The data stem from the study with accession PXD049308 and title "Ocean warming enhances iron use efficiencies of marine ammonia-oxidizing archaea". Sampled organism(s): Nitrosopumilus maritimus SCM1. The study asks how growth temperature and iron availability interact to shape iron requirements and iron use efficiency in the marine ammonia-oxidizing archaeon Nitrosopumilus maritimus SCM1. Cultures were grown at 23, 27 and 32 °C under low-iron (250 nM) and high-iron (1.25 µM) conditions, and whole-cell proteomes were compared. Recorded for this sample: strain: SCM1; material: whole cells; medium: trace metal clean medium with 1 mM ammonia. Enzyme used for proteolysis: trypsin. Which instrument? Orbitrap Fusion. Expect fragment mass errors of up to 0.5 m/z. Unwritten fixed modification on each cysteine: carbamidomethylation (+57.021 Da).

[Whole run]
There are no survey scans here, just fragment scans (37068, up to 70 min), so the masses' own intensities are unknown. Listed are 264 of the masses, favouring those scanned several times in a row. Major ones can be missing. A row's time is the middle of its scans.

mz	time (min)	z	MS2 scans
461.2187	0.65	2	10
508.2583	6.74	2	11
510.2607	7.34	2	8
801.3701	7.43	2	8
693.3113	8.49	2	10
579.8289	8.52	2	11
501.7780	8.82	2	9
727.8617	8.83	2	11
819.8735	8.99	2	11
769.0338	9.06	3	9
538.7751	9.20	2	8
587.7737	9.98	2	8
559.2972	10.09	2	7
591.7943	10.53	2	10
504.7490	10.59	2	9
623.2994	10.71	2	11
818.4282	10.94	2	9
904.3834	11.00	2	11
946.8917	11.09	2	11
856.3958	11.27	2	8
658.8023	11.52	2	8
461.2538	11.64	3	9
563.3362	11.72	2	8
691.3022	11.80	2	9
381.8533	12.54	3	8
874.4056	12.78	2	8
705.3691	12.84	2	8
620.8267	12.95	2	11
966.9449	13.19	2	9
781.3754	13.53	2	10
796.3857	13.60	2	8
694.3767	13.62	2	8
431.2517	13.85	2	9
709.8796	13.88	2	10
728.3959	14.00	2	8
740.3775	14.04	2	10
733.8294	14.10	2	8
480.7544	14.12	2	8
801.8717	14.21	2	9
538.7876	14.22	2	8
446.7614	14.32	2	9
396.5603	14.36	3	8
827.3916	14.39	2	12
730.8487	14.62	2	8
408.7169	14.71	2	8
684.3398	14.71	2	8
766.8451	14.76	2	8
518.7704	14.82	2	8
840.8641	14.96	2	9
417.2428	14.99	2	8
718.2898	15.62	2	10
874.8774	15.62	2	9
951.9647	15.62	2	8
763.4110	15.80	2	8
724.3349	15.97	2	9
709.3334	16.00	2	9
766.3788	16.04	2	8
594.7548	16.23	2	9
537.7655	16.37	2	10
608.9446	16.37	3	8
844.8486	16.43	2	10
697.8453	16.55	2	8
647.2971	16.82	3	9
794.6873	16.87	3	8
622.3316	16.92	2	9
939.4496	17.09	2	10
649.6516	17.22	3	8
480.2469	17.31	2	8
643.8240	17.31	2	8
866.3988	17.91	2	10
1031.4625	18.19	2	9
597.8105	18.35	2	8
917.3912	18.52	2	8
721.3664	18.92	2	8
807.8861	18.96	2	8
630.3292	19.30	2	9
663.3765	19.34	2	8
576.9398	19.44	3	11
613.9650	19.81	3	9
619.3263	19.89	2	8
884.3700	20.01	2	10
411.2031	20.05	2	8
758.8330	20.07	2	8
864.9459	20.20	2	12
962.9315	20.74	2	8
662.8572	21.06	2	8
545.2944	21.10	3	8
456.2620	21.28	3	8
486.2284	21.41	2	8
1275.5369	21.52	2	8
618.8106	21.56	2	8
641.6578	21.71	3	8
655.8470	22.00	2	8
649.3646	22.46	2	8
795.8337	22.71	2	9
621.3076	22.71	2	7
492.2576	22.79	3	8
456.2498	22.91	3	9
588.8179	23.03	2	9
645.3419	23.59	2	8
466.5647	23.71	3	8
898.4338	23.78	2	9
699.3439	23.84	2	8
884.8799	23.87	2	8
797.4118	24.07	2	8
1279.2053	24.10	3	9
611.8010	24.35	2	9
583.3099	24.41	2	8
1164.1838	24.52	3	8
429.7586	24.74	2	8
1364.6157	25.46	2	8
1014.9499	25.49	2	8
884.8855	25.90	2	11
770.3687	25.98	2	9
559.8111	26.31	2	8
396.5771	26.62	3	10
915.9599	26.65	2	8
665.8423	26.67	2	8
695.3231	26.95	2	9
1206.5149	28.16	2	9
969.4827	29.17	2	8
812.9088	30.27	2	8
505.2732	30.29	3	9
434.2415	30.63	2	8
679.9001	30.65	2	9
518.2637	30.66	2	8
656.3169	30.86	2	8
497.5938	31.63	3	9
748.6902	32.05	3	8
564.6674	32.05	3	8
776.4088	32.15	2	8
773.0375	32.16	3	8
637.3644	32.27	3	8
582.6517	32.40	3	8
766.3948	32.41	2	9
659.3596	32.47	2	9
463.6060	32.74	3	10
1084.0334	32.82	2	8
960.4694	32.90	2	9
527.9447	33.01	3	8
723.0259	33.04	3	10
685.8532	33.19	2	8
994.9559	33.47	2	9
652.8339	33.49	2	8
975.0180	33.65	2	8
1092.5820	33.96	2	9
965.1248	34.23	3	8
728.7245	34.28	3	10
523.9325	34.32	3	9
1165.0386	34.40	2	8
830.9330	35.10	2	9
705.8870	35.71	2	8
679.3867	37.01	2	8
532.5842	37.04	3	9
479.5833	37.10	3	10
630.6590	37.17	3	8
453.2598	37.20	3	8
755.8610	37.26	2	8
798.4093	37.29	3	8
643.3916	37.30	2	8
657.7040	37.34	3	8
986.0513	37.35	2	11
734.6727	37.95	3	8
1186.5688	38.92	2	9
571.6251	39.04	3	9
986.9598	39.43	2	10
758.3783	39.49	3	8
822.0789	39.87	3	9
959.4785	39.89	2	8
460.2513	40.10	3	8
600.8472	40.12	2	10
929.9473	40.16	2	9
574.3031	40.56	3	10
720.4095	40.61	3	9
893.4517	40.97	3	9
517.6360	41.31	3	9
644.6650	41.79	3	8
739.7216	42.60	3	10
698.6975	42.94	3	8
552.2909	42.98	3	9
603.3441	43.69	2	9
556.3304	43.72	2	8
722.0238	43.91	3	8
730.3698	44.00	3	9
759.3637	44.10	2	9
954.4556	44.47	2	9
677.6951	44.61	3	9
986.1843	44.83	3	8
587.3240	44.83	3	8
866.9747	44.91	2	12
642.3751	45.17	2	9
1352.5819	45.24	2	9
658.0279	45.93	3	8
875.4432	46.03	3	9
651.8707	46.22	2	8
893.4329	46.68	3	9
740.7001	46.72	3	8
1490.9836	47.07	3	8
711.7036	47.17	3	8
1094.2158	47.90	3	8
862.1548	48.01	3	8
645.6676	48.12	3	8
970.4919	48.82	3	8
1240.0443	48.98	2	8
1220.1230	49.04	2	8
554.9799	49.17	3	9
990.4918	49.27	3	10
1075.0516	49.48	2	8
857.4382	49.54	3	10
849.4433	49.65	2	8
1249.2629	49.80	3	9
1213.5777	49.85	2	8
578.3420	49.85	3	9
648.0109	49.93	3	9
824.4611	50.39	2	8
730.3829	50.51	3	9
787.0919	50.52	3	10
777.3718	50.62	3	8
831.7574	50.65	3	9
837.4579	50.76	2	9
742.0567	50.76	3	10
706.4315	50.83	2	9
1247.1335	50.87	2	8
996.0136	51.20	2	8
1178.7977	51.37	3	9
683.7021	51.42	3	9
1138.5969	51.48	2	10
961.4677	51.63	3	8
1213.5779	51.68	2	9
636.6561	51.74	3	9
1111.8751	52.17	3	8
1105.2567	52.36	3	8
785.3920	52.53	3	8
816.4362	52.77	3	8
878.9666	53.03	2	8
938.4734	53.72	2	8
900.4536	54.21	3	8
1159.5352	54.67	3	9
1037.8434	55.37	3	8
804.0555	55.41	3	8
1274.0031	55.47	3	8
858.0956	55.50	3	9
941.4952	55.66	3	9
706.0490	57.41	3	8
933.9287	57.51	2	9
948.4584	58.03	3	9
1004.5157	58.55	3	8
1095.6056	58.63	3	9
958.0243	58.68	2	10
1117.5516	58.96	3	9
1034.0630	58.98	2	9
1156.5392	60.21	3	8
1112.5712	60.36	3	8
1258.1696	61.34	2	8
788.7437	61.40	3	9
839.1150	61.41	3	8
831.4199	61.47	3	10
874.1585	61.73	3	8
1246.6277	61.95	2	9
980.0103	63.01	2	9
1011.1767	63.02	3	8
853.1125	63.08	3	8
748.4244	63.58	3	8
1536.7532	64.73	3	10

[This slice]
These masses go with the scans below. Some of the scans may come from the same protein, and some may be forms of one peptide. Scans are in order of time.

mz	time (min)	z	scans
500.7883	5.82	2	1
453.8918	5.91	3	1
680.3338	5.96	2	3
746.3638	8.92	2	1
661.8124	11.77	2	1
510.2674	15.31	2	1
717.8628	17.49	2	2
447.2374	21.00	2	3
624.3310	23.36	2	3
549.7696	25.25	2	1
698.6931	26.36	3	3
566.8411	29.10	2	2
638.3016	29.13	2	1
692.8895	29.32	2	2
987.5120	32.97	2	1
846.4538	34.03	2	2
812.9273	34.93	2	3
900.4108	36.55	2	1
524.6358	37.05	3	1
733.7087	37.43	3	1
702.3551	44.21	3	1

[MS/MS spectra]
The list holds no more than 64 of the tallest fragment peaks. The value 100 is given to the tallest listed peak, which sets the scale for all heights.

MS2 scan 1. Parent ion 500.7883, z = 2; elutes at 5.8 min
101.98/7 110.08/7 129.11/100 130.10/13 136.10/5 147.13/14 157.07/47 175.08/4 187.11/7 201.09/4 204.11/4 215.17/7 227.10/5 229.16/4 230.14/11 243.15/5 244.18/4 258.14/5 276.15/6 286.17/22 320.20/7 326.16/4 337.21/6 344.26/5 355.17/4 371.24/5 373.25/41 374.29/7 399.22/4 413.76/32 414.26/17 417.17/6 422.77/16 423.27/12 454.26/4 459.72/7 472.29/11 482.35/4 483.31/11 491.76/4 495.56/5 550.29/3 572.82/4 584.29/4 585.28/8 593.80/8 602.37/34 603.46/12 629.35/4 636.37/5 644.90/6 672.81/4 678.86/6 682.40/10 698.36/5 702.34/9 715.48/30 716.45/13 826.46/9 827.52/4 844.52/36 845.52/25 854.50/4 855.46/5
Explained peaks: [(147.13, "y1"), (276.15, "y2"), (373.25, "y3"), (602.37, "y5"), (715.48, "y6"), (844.52, "y7"), (422.77, "y7^2+"), (157.07, "b2"), (286.17, "b3"), (399.22, "b4"), (854.50, "b8"), (355.17, "y3-18"), (483.31, "y4-18"), (584.29, "y5-18"), (413.76, "y7-18^2+"), (482.35, "b5-18"), (129.11, "a2"), (371.24, "a4"), (472.29, "y8^2+ or a5"), (826.46, "y7-18 or a8"), (374.29, "y3 iso1"), (603.46, "y5 iso1"), (716.45, "y6 iso1"), (845.52, "y7 iso1")]
Sequence: GVEITKPEK [99%]
Source protein: Glyoxalase/bleomycin resistance protein/dioxygenase (Nmar_1439, A9A3S3)

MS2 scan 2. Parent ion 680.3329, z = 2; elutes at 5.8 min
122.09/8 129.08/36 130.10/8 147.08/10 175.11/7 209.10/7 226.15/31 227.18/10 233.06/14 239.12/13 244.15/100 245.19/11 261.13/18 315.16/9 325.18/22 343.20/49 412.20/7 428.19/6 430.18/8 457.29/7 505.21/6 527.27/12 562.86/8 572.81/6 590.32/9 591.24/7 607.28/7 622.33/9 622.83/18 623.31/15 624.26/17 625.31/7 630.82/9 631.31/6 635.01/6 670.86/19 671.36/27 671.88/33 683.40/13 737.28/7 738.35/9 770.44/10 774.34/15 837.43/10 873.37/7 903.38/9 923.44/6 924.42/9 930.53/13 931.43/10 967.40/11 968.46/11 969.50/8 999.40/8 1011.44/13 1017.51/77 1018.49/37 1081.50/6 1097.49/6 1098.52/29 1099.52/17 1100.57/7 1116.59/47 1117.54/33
Explained peaks: [(147.08, "y1"), (457.29, "y4"), (683.40, "y6"), (770.44, "y7"), (930.53, "y8"), (1017.51, "y9"), (1116.59, "y10"), (622.83, "y11^2+"), (430.18, "b4"), (590.32, "b5"), (774.34, "b7"), (903.38, "b8"), (607.28, "b11^2+"), (129.08, "y1-18"), (325.18, "b3-18"), (412.20, "b4-18"), (315.16, "a3"), (226.15, "b2-18 or y2-18"), (244.15, "y2 or b2"), (343.20, "b3 or y3"), (1098.52, "b10-18 or y10-18"), (671.36, "precursor-18^2+"), (931.43, "y8 iso1"), (1018.49, "y9 iso1"), (1117.54, "y10 iso1")]
Sequence: DKVSCSPENVPK [99%]
Source protein: Phosphoglucosamine mutase (Nmar_0224, A9A2Z2)

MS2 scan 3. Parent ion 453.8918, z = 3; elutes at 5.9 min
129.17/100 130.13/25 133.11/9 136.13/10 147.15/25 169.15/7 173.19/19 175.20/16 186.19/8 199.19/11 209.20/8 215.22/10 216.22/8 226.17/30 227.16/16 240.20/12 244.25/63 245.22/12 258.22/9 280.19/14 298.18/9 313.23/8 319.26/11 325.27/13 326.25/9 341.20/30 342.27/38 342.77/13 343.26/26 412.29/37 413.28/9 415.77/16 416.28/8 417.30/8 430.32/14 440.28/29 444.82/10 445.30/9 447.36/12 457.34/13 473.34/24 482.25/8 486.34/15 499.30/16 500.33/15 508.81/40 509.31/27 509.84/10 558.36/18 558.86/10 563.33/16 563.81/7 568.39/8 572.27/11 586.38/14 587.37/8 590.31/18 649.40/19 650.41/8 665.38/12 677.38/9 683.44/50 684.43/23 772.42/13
Same neutral mass as scan 2, in a different charge state and at about the same time. Shared peaks include that scan's b4, b5, y1, y4 and y6.
Explained peaks: [(147.15, "y1"), (244.25, "y2"), (457.34, "y4"), (586.38, "y5"), (683.44, "y6"), (342.27, "y6^2+"), (430.32, "b4"), (590.31, "b5"), (677.38, "b6"), (129.17, "y1-18"), (440.28, "y4-17"), (568.39, "y5-18"), (412.29, "b4-18"), (572.27, "b5-18"), (226.17, "b2-18 or y2-18"), (325.27, "b3-18 or y3-18"), (343.26, "y3 or b3"), (509.31, "y9^2+ or b9^2+"), (558.86, "y10^2+ or b10^2+"), (684.43, "y6 iso1")]
Sequence: DKVSCSPENVPK [99%]
Source protein: Phosphoglucosamine mutase (Nmar_0224, A9A2Z2)

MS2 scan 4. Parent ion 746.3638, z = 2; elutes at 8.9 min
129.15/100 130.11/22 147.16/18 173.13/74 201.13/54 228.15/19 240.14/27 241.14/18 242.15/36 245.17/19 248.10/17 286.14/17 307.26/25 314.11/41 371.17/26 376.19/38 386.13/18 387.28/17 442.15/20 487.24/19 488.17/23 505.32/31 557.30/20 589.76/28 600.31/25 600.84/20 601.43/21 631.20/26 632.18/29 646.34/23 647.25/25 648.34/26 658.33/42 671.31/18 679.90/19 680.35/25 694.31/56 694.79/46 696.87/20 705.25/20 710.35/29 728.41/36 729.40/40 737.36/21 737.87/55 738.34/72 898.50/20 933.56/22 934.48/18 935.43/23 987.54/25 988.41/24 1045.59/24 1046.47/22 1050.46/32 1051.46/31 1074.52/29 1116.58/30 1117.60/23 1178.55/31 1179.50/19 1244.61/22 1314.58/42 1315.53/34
Explained peaks: [(248.10, "y2"), (376.19, "y3"), (505.32, "y4"), (705.25, "y6"), (935.43, "y8"), (1050.46, "y9"), (1178.55, "y10"), (589.76, "y10^2+"), (646.34, "y11^2+"), (201.13, "b2"), (314.11, "b3"), (557.30, "b5"), (658.33, "b6"), (987.54, "b9"), (1116.58, "b10"), (1244.61, "b11"), (679.90, "b12^2+"), (487.24, "y4-18"), (488.17, "y4-17"), (173.13, "a2"), (286.14, "a3"), (737.36, "precursor-18^2+"), (738.34, "precursor-17^2+"), (1117.60, "b10 iso1"), (1179.50, "y10 iso1")]
Sequence: SILKDTEAEEKND [99%]
Source protein: Ribosomal protein L7Ae/L30e/S12e/Gadd45 (Nmar_0352, A9A464)

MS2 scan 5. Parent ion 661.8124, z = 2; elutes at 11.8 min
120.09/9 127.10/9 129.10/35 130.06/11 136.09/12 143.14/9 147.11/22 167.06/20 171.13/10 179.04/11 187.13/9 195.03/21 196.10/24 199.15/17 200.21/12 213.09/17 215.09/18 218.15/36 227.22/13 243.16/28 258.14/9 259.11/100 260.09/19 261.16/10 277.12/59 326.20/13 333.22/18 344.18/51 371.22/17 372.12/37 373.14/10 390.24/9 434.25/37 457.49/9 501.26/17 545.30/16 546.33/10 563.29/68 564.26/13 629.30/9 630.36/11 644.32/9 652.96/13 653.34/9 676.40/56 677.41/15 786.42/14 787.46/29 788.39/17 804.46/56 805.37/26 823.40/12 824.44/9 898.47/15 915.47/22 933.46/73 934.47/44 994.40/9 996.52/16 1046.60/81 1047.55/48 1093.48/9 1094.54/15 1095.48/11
Explained peaks: [(147.11, "y1"), (218.15, "y2"), (333.22, "y3"), (434.25, "y4"), (563.29, "y5"), (676.40, "y6"), (804.46, "y7"), (933.46, "y8"), (1046.60, "y9"), (277.12, "b2"), (390.24, "b3"), (129.10, "y1-18"), (545.30, "y5-18"), (786.42, "y7-18"), (787.46, "y7-17"), (915.47, "y8-18"), (259.11, "b2-18"), (372.12, "b3-18"), (501.26, "b4-18"), (629.30, "b5-18"), (630.36, "b5-17"), (652.96, "precursor-18^2+"), (373.14, "b3-18 iso1"), (564.26, "y5 iso1"), (677.41, "y6 iso1"), (788.39, "y7-17 iso1"), (805.37, "y7 iso1"), (934.47, "y8 iso1"), (1047.55, "y9 iso1")]
Sequence: EM[Oxidation]IEQIETDAK [99%]
Source protein: Ribosomal protein L7Ae/L30e/S12e/Gadd45 (Nmar_0352, A9A464)

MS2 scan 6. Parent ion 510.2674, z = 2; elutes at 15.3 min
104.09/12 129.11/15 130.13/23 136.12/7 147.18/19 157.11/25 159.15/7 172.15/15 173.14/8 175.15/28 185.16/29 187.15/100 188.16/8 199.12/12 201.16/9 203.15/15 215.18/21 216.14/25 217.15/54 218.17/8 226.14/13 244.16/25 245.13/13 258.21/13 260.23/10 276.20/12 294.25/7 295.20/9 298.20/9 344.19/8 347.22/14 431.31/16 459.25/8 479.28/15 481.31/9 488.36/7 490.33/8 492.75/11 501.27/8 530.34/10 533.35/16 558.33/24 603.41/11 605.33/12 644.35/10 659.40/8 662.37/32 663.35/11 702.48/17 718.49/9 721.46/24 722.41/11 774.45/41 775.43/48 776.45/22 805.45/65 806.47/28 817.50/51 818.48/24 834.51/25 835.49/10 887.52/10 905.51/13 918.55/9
Explained peaks: [(147.18, "y1"), (260.23, "y2"), (488.36, "y4"), (603.41, "y5"), (702.48, "y6"), (817.50, "y7"), (918.55, "y8"), (203.15, "b2"), (129.11, "y1-18"), (130.13, "y1-17"), (185.16, "b2-18"), (175.15, "a2"), (501.27, "precursor-18^2+"), (818.48, "y7 iso1")]
Sequence: TTDVDEVLK [99%]
Source protein: Replication factor C small subunit (Nmar_0240, A9A308)

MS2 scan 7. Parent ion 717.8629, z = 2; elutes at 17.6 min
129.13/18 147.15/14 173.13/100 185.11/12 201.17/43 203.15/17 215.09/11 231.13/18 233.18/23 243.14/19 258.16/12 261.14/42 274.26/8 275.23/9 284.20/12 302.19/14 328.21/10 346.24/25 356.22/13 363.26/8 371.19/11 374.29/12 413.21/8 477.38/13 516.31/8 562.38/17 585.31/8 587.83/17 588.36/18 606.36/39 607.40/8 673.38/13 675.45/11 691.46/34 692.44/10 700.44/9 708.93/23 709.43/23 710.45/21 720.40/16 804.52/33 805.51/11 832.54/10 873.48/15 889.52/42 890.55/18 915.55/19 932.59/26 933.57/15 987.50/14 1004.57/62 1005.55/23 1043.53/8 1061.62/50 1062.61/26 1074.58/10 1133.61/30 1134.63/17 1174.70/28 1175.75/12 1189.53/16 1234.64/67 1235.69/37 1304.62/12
Explained peaks: [(147.15, "y1"), (275.23, "y2"), (562.38, "y5"), (691.46, "y6"), (804.52, "y7"), (932.59, "y8"), (1061.62, "y9"), (1174.70, "y10"), (587.83, "y10^2+"), (261.14, "b2"), (374.29, "b3"), (873.48, "b7"), (129.13, "y1-18"), (328.21, "y3-18"), (673.38, "y6-18"), (915.55, "y8-17"), (243.14, "b2-18"), (356.22, "b3-18"), (233.18, "a2"), (346.24, "a3 or y3"), (708.93, "precursor-18^2+"), (692.44, "y6 iso1"), (805.51, "y7 iso1"), (933.57, "y8 iso1"), (1062.61, "y9 iso1"), (1175.75, "y10 iso1")]
Sequence: EMIEQIETDAKK [99%]
Source protein: Ribosomal protein L7Ae/L30e/S12e/Gadd45 (Nmar_0352, A9A464)

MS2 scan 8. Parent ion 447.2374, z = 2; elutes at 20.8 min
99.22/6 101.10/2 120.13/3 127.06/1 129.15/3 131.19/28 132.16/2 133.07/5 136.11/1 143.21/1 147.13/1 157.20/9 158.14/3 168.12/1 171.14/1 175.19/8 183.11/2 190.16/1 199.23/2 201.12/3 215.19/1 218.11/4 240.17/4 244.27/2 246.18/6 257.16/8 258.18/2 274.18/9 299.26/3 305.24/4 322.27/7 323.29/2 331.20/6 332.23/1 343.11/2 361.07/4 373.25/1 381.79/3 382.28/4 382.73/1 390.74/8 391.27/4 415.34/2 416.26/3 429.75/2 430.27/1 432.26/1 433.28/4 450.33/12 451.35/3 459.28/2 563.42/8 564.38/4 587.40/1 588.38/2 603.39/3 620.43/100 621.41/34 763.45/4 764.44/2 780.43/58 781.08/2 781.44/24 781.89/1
Explained peaks: [(175.19, "y1"), (322.27, "y2"), (450.33, "y3"), (563.42, "y4"), (620.43, "y5"), (780.43, "y6"), (390.74, "y6^2+"), (274.18, "b2"), (331.20, "b3"), (157.20, "y1-18"), (305.24, "y2-17"), (433.28, "y3-17"), (603.39, "y5-17"), (763.45, "y6-17"), (246.18, "a2"), (416.26, "a4"), (120.13, "imm. F"), (451.35, "y3 iso1"), (564.38, "y4 iso1"), (621.41, "y5 iso1"), (764.44, "y6-17 iso1")]
Sequence: LCGLQFR [99%]
Source protein: Ribosomal protein L7Ae/L30e/S12e/Gadd45 (Nmar_0352, A9A464)

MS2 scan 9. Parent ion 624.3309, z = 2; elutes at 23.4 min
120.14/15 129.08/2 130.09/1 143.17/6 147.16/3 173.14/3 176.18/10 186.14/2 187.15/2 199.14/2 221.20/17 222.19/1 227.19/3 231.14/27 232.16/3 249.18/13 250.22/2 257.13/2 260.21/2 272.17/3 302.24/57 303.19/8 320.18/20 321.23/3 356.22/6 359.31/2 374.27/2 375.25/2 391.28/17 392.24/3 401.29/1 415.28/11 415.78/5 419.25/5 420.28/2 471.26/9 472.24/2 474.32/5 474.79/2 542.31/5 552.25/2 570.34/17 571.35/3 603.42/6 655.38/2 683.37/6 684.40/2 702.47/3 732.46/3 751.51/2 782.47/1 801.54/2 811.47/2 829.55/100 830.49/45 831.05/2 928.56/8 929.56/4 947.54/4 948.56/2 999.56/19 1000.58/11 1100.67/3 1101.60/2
Explained peaks: [(147.16, "y1"), (260.21, "y2"), (359.31, "y3"), (474.32, "y4"), (603.42, "y5"), (732.46, "y6"), (829.55, "y7"), (415.28, "y7^2+"), (928.56, "y8"), (999.56, "y9"), (1100.67, "y10"), (249.18, "b2"), (320.18, "b3"), (419.25, "b4"), (1101.60, "b10"), (811.47, "y7-18"), (231.14, "b2-18"), (401.29, "b4-18"), (221.20, "a2"), (391.28, "a4"), (302.24, "y5^2+ or b3-18"), (420.28, "b4 iso1"), (830.49, "y7 iso1"), (929.56, "y8 iso1"), (1000.58, "y9 iso1")]
Sequence: FTAVPEEDVIK [99%]
Source protein: Replication factor C small subunit (Nmar_0240, A9A308)

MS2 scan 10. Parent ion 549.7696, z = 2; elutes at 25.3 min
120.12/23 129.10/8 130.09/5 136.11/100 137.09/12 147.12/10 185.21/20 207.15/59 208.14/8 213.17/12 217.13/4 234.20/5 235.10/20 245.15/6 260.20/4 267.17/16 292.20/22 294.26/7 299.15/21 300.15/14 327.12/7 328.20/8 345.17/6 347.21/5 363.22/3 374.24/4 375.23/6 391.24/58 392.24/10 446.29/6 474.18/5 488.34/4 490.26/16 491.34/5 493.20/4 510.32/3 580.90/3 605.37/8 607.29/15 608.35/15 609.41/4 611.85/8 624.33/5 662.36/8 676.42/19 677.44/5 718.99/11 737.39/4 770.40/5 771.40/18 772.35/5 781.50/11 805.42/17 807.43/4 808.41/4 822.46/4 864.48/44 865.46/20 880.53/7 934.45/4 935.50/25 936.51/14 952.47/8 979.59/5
Explained peaks: [(147.12, "y1"), (294.26, "y2"), (391.24, "y3"), (490.26, "y4"), (605.37, "y5"), (676.42, "y6"), (807.43, "y7"), (864.48, "y8"), (935.50, "y9"), (235.10, "b2"), (292.20, "b3"), (805.42, "b8"), (952.47, "b9"), (129.10, "y1-18"), (374.24, "y3-17"), (217.13, "b2-18"), (934.45, "b9-18"), (207.15, "a2"), (120.12, "imm. F"), (392.24, "y3 iso1"), (491.34, "y4 iso1"), (677.44, "y6 iso1"), (865.46, "y8 iso1"), (936.51, "y9 iso1")]
Sequence: YAGMADVPFK [99%]
Source protein: Replication factor C small subunit (Nmar_0240, A9A308)

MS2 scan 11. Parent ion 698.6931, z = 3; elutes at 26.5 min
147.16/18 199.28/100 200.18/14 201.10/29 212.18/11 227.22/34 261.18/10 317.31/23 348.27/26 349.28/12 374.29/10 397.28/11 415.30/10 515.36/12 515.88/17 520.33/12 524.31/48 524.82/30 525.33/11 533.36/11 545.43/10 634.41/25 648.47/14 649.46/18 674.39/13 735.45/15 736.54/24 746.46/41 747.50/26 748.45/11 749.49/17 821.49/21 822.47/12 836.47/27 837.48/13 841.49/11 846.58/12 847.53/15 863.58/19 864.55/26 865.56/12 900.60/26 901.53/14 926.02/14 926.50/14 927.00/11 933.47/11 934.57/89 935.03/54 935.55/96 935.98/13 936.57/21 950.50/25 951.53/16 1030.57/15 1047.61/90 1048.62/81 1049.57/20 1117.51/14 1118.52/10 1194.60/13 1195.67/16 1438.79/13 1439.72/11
Explained peaks: [(147.16, "y1"), (317.31, "y3"), (533.36, "y5"), (634.41, "y6"), (749.49, "y7"), (836.47, "y8"), (950.50, "y9"), (1194.60, "y11"), (1438.79, "y13"), (934.57, "y17^2+"), (227.22, "b2"), (415.30, "b4"), (900.60, "b8"), (933.47, "y9-17"), (397.28, "b4-18"), (199.28, "a2"), (524.31, "y10^2+ or b9^2+"), (1030.57, "y10-17 or b9-17"), (1047.61, "b9 or y10"), (837.48, "y8 iso1"), (901.53, "b8 iso1"), (951.53, "y9 iso1"), (1439.72, "y13 iso1")]
Sequence: LISTLKDEFPNSDTTDGIK [99%]
Source protein: Phosphoglucosamine mutase (Nmar_0224, A9A2Z2)

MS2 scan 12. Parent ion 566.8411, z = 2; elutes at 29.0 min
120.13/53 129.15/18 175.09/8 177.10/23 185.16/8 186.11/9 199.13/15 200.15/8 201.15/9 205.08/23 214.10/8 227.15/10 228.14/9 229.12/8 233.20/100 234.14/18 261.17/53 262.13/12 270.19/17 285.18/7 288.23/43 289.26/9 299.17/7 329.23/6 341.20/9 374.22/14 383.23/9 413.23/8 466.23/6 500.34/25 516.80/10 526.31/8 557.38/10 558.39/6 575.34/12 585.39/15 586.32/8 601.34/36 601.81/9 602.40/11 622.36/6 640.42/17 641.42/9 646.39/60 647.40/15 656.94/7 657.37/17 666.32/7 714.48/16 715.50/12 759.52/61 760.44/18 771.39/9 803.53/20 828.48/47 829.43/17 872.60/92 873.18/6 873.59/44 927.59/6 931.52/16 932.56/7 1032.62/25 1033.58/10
Explained peaks: [(234.14, "y2"), (575.34, "y5"), (288.23, "y5^2+"), (646.39, "y6"), (759.52, "y7"), (872.60, "y8"), (261.17, "b2"), (374.22, "b3"), (129.15, "y1-18"), (329.23, "y3-18"), (557.38, "y5-18"), (233.20, "a2"), (647.40, "y6 iso1"), (760.44, "y7 iso1")]
Sequence: FILIANNISK [99%]
Source protein: Replication factor C small subunit (Nmar_0240, A9A308)

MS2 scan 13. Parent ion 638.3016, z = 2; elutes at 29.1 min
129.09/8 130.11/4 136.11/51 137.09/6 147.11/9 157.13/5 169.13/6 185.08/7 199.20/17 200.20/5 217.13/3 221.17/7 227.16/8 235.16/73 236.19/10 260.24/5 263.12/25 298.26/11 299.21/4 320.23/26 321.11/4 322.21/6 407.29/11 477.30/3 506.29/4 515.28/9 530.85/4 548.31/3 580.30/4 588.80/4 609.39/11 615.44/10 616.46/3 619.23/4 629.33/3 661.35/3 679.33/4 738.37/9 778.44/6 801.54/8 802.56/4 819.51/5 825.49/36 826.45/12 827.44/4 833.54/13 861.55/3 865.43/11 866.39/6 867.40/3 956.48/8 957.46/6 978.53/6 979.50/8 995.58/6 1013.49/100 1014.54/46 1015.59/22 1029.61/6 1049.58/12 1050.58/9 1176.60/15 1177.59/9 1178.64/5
Explained peaks: [(147.11, "y1"), (260.24, "y2"), (407.29, "y3"), (609.39, "y5"), (738.37, "y6"), (825.49, "y7"), (956.48, "y8"), (1013.49, "y9"), (1176.60, "y10"), (588.80, "y10^2+"), (263.12, "b2"), (320.23, "b3"), (129.09, "y1-18"), (995.58, "y9-18"), (235.16, "a2"), (629.33, "precursor-18^2+"), (136.11, "imm. Y"), (826.45, "y7 iso1"), (1014.54, "y9 iso1"), (1177.59, "y10 iso1")]
Sequence: VYGMSESDFLK [99%]
Source protein: Replication factor C small subunit (Nmar_0240, A9A308)

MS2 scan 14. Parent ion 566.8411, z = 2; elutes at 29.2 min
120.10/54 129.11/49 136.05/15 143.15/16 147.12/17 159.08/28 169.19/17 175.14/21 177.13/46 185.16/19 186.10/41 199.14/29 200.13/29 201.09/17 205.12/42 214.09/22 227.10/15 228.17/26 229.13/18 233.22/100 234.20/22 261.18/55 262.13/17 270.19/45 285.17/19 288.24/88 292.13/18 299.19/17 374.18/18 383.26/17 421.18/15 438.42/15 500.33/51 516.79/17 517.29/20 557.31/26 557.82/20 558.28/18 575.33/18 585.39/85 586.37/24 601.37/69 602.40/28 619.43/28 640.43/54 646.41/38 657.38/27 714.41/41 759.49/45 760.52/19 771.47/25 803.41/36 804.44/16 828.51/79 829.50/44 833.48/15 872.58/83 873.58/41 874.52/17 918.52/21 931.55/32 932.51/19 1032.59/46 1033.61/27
The same precursor as scan 12 and at about the same time. Shared peaks include scan 12's b2, b3, y5, y5^2+, y6, y7 and y8.
Explained peaks: [(147.12, "y1"), (575.33, "y5"), (288.24, "y5^2+"), (646.41, "y6"), (759.49, "y7"), (872.58, "y8"), (261.18, "b2"), (374.18, "b3"), (129.11, "y1-18"), (233.22, "a2"), (557.82, "precursor-18^2+"), (760.52, "y7 iso1"), (873.58, "y8 iso1")]
Sequence: FILIANNISK [99%]
Source protein: Replication factor C small subunit (Nmar_0240, A9A308)

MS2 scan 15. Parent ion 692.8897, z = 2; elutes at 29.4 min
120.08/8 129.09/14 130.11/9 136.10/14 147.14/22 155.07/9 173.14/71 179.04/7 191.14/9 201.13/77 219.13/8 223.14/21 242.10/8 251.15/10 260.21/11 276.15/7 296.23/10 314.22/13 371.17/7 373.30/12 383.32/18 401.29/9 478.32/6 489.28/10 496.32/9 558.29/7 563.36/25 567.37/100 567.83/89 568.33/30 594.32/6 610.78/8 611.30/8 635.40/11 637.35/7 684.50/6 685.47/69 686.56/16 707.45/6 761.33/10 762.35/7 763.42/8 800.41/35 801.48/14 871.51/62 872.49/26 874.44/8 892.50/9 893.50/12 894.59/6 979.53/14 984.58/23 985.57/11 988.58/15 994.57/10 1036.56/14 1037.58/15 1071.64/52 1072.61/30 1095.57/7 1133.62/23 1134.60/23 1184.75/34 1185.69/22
Explained peaks: [(147.14, "y1"), (276.15, "y2"), (489.28, "y4"), (685.47, "y6"), (800.41, "y7"), (871.51, "y8"), (984.58, "y9"), (1071.64, "y10"), (1184.75, "y11"), (201.13, "b2"), (314.22, "b3"), (401.29, "b4"), (129.09, "y1-18"), (296.23, "b3-18"), (383.32, "b4-18"), (496.32, "b5-18"), (567.37, "b6-18"), (173.14, "a2"), (373.30, "a4"), (686.56, "y6 iso1"), (801.48, "y7 iso1"), (872.49, "y8 iso1"), (985.57, "y9 iso1"), (1072.61, "y10 iso1"), (1185.69, "y11 iso1")]
Sequence: TVLSLADPVNVEK [99%]
Source protein: Glyoxalase/bleomycin resistance protein/dioxygenase (Nmar_1439, A9A3S3)

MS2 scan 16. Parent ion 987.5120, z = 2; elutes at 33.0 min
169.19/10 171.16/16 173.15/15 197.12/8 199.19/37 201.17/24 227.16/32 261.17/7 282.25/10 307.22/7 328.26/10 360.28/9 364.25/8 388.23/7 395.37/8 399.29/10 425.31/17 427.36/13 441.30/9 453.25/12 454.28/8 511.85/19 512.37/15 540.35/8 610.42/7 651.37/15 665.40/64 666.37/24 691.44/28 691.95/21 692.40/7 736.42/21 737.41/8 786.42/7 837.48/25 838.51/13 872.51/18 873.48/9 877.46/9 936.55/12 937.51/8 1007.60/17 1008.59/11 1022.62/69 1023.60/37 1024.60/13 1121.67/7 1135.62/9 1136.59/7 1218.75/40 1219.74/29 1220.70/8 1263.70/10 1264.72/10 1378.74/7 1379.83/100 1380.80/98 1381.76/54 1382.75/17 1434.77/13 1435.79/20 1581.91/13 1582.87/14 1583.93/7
Explained peaks: [(307.22, "y2"), (454.28, "y3"), (665.40, "y5"), (736.42, "y6"), (837.48, "y7"), (936.55, "y8"), (1007.60, "y9"), (1135.62, "y10"), (1263.70, "y12"), (1434.77, "y14"), (199.19, "b2"), (427.36, "b4"), (540.35, "b5"), (171.16, "a2"), (399.29, "a4"), (512.37, "a5"), (1378.74, "a15"), (666.37, "y5 iso1"), (737.41, "y6 iso1"), (838.51, "y7 iso1"), (937.51, "y8 iso1"), (1008.59, "y9 iso1"), (1136.59, "y10 iso1"), (1264.72, "y12 iso1")]
Sequence: VVLDLGNGAQAVTAPNFCK [99%]
Source protein: Phosphoglucosamine mutase (Nmar_0224, A9A2Z2)

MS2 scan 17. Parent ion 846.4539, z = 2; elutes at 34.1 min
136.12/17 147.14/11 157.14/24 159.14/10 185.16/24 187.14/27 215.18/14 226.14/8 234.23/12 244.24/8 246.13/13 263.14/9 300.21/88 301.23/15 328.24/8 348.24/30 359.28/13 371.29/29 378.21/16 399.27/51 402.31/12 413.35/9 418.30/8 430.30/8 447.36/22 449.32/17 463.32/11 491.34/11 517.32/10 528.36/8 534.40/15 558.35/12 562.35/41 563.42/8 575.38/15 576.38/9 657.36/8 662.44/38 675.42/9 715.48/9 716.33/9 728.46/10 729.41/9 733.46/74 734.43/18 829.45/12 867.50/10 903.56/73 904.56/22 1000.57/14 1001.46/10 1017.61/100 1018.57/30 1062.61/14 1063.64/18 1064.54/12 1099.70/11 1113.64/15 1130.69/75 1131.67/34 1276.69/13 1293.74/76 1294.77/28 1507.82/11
Explained peaks: [(147.14, "y1"), (234.23, "y2"), (348.24, "y3"), (447.36, "y4"), (575.38, "y5"), (662.44, "y6"), (733.46, "y7"), (903.56, "y9"), (1017.61, "y10"), (1130.69, "y11"), (1293.74, "y12"), (1507.82, "y14"), (185.16, "b2"), (300.21, "b3"), (399.27, "b4"), (562.35, "b5"), (675.42, "b6"), (430.30, "y4-17"), (558.35, "y5-17"), (715.48, "y7-18"), (1000.57, "y10-17"), (1113.64, "y11-17"), (1276.69, "y12-17"), (657.36, "b6-18"), (829.45, "b8-17"), (1099.70, "b11-18"), (157.14, "a2"), (371.29, "a4"), (534.40, "a5"), (136.12, "imm. Y"), (563.42, "b5 iso1"), (734.43, "y7 iso1"), (904.56, "y9 iso1"), (1001.46, "y10-17 iso1"), (1018.57, "y10 iso1"), (1131.67, "y11 iso1"), (1294.77, "y12 iso1")]
Sequence: AIDVYLNGIASQVNSK [99%]
Source protein: Phosphoglucosamine mutase (Nmar_0224, A9A2Z2)

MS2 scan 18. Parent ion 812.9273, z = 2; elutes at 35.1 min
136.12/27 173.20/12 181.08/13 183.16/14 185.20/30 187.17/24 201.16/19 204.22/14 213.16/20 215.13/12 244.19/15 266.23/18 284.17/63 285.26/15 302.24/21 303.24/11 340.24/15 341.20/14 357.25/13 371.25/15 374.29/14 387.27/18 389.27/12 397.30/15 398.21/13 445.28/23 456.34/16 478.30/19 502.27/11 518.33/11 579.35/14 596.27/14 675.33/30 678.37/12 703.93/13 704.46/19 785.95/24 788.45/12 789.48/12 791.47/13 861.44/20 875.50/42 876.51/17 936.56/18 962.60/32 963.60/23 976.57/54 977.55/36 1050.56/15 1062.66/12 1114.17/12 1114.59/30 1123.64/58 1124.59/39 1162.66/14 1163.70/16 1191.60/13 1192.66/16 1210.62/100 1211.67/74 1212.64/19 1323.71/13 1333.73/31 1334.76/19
Explained peaks: [(374.29, "y3"), (445.28, "y4"), (675.33, "y6"), (788.45, "y7"), (875.50, "y8"), (976.57, "y9"), (1123.64, "y10"), (1210.62, "y11"), (1323.71, "y12"), (201.16, "b2"), (302.24, "b3"), (502.27, "b5"), (357.25, "y3-17"), (1192.66, "y11-18"), (183.16, "b2-18"), (284.17, "b3-18"), (397.30, "b4-18"), (1162.66, "b11-18"), (173.20, "a2"), (387.27, "a4"), (876.51, "y8 iso1"), (977.55, "y9 iso1"), (1124.59, "y10 iso1"), (1211.67, "y11 iso1")]
Sequence: ISTISFTSIDDANIK [99%]
Source protein: Ribosomal protein L7Ae/L30e/S12e/Gadd45 (Nmar_0352, A9A464)

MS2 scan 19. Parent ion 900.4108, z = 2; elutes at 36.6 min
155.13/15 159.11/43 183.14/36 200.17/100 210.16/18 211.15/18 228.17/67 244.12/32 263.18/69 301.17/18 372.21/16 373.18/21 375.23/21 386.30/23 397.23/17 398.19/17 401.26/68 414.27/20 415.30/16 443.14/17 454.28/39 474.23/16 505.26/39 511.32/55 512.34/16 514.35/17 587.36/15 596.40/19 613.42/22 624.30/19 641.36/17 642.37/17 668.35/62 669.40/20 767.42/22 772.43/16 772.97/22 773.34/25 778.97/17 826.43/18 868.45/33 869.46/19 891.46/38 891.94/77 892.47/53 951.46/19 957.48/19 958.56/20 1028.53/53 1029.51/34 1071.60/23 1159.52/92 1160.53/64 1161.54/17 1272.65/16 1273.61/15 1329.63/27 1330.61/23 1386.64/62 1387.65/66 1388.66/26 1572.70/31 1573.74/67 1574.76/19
Explained peaks: [(505.26, "y4"), (668.35, "y5"), (767.42, "y6"), (868.45, "y7"), (1028.53, "y8"), (1159.52, "y9"), (1272.65, "y10"), (1329.63, "y11"), (1386.64, "y12"), (1572.70, "y13"), (228.17, "b2"), (414.27, "b3"), (641.36, "b6"), (772.43, "b7"), (244.12, "y2-18"), (372.21, "y3-18"), (373.18, "y3-17"), (210.16, "b2-18"), (397.23, "b3-17"), (454.28, "b4-17"), (511.32, "b5-17"), (624.30, "b6-17"), (200.17, "a2"), (386.30, "a3"), (613.42, "a6"), (891.46, "precursor-18^2+"), (159.11, "imm. W"), (512.34, "b5-17 iso1"), (669.40, "y5 iso1"), (869.46, "y7 iso1"), (1029.51, "y8 iso1"), (1160.53, "y9 iso1"), (1273.61, "y10 iso1"), (1330.61, "y11 iso1"), (1387.65, "y12 iso1")]
Sequence: QVWGGIMCTVYDQDK [99%]
Source protein: Glyoxalase/bleomycin resistance protein/dioxygenase (Nmar_1439, A9A3S3)

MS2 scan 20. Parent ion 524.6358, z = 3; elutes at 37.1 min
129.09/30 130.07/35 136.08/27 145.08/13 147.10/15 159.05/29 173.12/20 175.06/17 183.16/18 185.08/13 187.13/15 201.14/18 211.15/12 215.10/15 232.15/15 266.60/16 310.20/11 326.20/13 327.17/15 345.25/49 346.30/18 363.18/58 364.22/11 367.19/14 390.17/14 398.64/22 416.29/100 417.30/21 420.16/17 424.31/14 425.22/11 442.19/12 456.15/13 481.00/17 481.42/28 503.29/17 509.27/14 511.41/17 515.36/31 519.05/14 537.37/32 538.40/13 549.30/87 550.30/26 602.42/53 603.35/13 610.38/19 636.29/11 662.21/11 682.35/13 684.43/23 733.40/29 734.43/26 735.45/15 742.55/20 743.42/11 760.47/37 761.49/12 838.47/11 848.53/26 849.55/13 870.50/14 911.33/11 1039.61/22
Explained peaks: [(175.06, "y1"), (232.15, "y2"), (345.25, "y3"), (173.12, "y3^2+"), (416.29, "y4"), (515.36, "y5"), (602.42, "y6"), (760.47, "y8"), (211.15, "b2"), (537.37, "b5"), (684.43, "b6"), (215.10, "y2-17"), (1039.61, "b10-18"), (183.16, "a2"), (417.30, "y4 iso1"), (538.40, "b5 iso1"), (603.35, "y6 iso1"), (761.49, "y8 iso1")]
Sequence: IPLVNFQGTSVALGR [99%]
Source protein: Ribosomal protein L7Ae/L30e/S12e/Gadd45 (Nmar_0352, A9A464)

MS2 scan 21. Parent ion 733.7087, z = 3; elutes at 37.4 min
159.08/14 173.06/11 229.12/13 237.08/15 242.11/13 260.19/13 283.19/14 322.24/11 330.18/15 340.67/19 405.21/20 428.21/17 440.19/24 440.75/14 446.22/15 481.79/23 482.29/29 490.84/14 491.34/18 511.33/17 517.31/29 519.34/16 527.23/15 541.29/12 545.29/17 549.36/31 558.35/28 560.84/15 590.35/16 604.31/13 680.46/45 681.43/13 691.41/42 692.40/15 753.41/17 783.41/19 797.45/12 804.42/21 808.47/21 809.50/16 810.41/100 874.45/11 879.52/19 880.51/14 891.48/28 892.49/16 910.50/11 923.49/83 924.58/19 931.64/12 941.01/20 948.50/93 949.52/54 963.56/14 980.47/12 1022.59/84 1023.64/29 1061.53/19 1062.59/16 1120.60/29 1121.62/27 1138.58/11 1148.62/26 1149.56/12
Explained peaks: [(604.31, "y5"), (691.41, "y6"), (804.42, "y7"), (891.48, "y8"), (446.22, "y8^2+"), (948.50, "y9"), (1061.53, "y10"), (1148.62, "y11"), (322.24, "b3"), (549.36, "b5"), (680.46, "b6"), (340.67, "b6^2+"), (808.47, "b7"), (879.52, "b8"), (980.47, "b9"), (490.84, "b9^2+"), (1138.58, "b11"), (874.45, "y8-17"), (1022.59, "y20-18^2+"), (963.56, "b9-17"), (517.31, "b10-18^2+"), (1120.60, "b11-18"), (560.84, "b11-18^2+"), (681.43, "b6 iso1"), (692.40, "y6 iso1"), (880.51, "b8 iso1"), (892.49, "y8 iso1"), (949.52, "y9 iso1"), (1062.59, "y10 iso1"), (1149.56, "y11 iso1")]
Sequence: HAINLMQATASLGSISEDNVK [99%]
Source protein: Replication factor C small subunit (Nmar_0240, A9A308)

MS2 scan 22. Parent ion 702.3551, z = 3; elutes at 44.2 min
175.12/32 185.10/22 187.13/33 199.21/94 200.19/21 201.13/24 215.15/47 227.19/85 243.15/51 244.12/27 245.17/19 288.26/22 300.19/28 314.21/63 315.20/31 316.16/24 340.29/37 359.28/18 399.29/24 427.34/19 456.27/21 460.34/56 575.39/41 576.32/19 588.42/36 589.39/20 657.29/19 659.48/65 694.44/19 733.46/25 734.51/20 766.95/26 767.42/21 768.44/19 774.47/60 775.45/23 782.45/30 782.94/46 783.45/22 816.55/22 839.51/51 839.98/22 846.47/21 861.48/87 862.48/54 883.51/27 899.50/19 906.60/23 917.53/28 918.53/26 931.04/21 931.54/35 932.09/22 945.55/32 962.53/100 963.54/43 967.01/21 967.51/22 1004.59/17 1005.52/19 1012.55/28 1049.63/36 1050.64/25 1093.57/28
Explained peaks: [(175.12, "y1"), (288.26, "y2"), (359.28, "y3"), (460.34, "y4"), (588.42, "y5"), (659.48, "y6"), (774.47, "y7"), (861.48, "y8"), (962.53, "y9"), (1093.57, "y10"), (227.19, "b2"), (340.29, "b3"), (1012.55, "b9"), (199.21, "a2"), (883.51, "b8 or y16^2+"), (775.45, "y7 iso1"), (862.48, "y8 iso1"), (963.54, "y9 iso1")]
Sequence: IIILDEADEMTSDAQTALR [99%]
Source protein: Replication factor C small subunit (Nmar_0240, A9A308)

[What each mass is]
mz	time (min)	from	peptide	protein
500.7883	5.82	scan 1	GVEITKPEK	Glyoxalase/bleomycin resistance protein/dioxygenase (A9A3S3)
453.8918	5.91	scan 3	DKVSCSPENVPK	Phosphoglucosamine mutase (A9A2Z2)
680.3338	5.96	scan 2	DKVSCSPENVPK	Phosphoglucosamine mutase (A9A2Z2)
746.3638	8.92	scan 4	SILKDTEAEEKND	Ribosomal protein L7Ae/L30e/S12e/Gadd45 (A9A464)
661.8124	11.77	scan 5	EM[Oxidation]IEQIETDAK	Ribosomal protein L7Ae/L30e/S12e/Gadd45 (A9A464)
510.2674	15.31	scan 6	TTDVDEVLK	Replication factor C small subunit (A9A308)
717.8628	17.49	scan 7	EMIEQIETDAKK	Ribosomal protein L7Ae/L30e/S12e/Gadd45 (A9A464)
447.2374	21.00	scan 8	LCGLQFR	Ribosomal protein L7Ae/L30e/S12e/Gadd45 (A9A464)
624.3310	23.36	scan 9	FTAVPEEDVIK	Replication factor C small subunit (A9A308)
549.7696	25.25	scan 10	YAGMADVPFK	Replication factor C small subunit (A9A308)
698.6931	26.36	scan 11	LISTLKDEFPNSDTTDGIK	Phosphoglucosamine mutase (A9A2Z2)
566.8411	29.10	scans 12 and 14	FILIANNISK	Replication factor C small subunit (A9A308)
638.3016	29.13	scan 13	VYGMSESDFLK	Replication factor C small subunit (A9A308)
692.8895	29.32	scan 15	TVLSLADPVNVEK	Glyoxalase/bleomycin resistance protein/dioxygenase (A9A3S3)
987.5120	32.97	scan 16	VVLDLGNGAQAVTAPNFCK	Phosphoglucosamine mutase (A9A2Z2)
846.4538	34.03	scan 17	AIDVYLNGIASQVNSK	Phosphoglucosamine mutase (A9A2Z2)
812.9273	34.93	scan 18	ISTISFTSIDDANIK	Ribosomal protein L7Ae/L30e/S12e/Gadd45 (A9A464)
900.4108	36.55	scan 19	QVWGGIMCTVYDQDK	Glyoxalase/bleomycin resistance protein/dioxygenase (A9A3S3)
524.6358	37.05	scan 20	IPLVNFQGTSVALGR	Ribosomal protein L7Ae/L30e/S12e/Gadd45 (A9A464)
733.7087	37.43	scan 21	HAINLMQATASLGSISEDNVK	Replication factor C small subunit (A9A308)
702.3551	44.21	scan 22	IIILDEADEMTSDAQTALR	Replication factor C small subunit (A9A308)

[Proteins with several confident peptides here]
- Scans 1, 15 and 19: 3 peptides of Glyoxalase/bleomycin resistance protein/dioxygenase (Nmar_1439, A9A3S3). These scans cover residues 52-64 and 101-124 of its 136 residues.
- Scans 2, 3, 11, 16 and 17: 4 peptides of Phosphoglucosamine mutase (Nmar_0224, A9A2Z2). These scans cover residues 148-163, 172-190 and 370-400 of its 449 residues.
- Scans 4, 5, 7, 8, 18 and 20: 6 peptides of Ribosomal protein L7Ae/L30e/S12e/Gadd45 (Nmar_0352, A9A464). These scans cover residues 44-55 and 58-107 of its 107 residues.
- Scans 6, 9, 10, 12, 13, 14, 21 and 22: 7 peptides of Replication factor C small subunit (Nmar_0240, A9A308). These scans cover residues 96-124, 136-145, 159-169, 200-220, 228-236 and 256-266 of its 316 residues.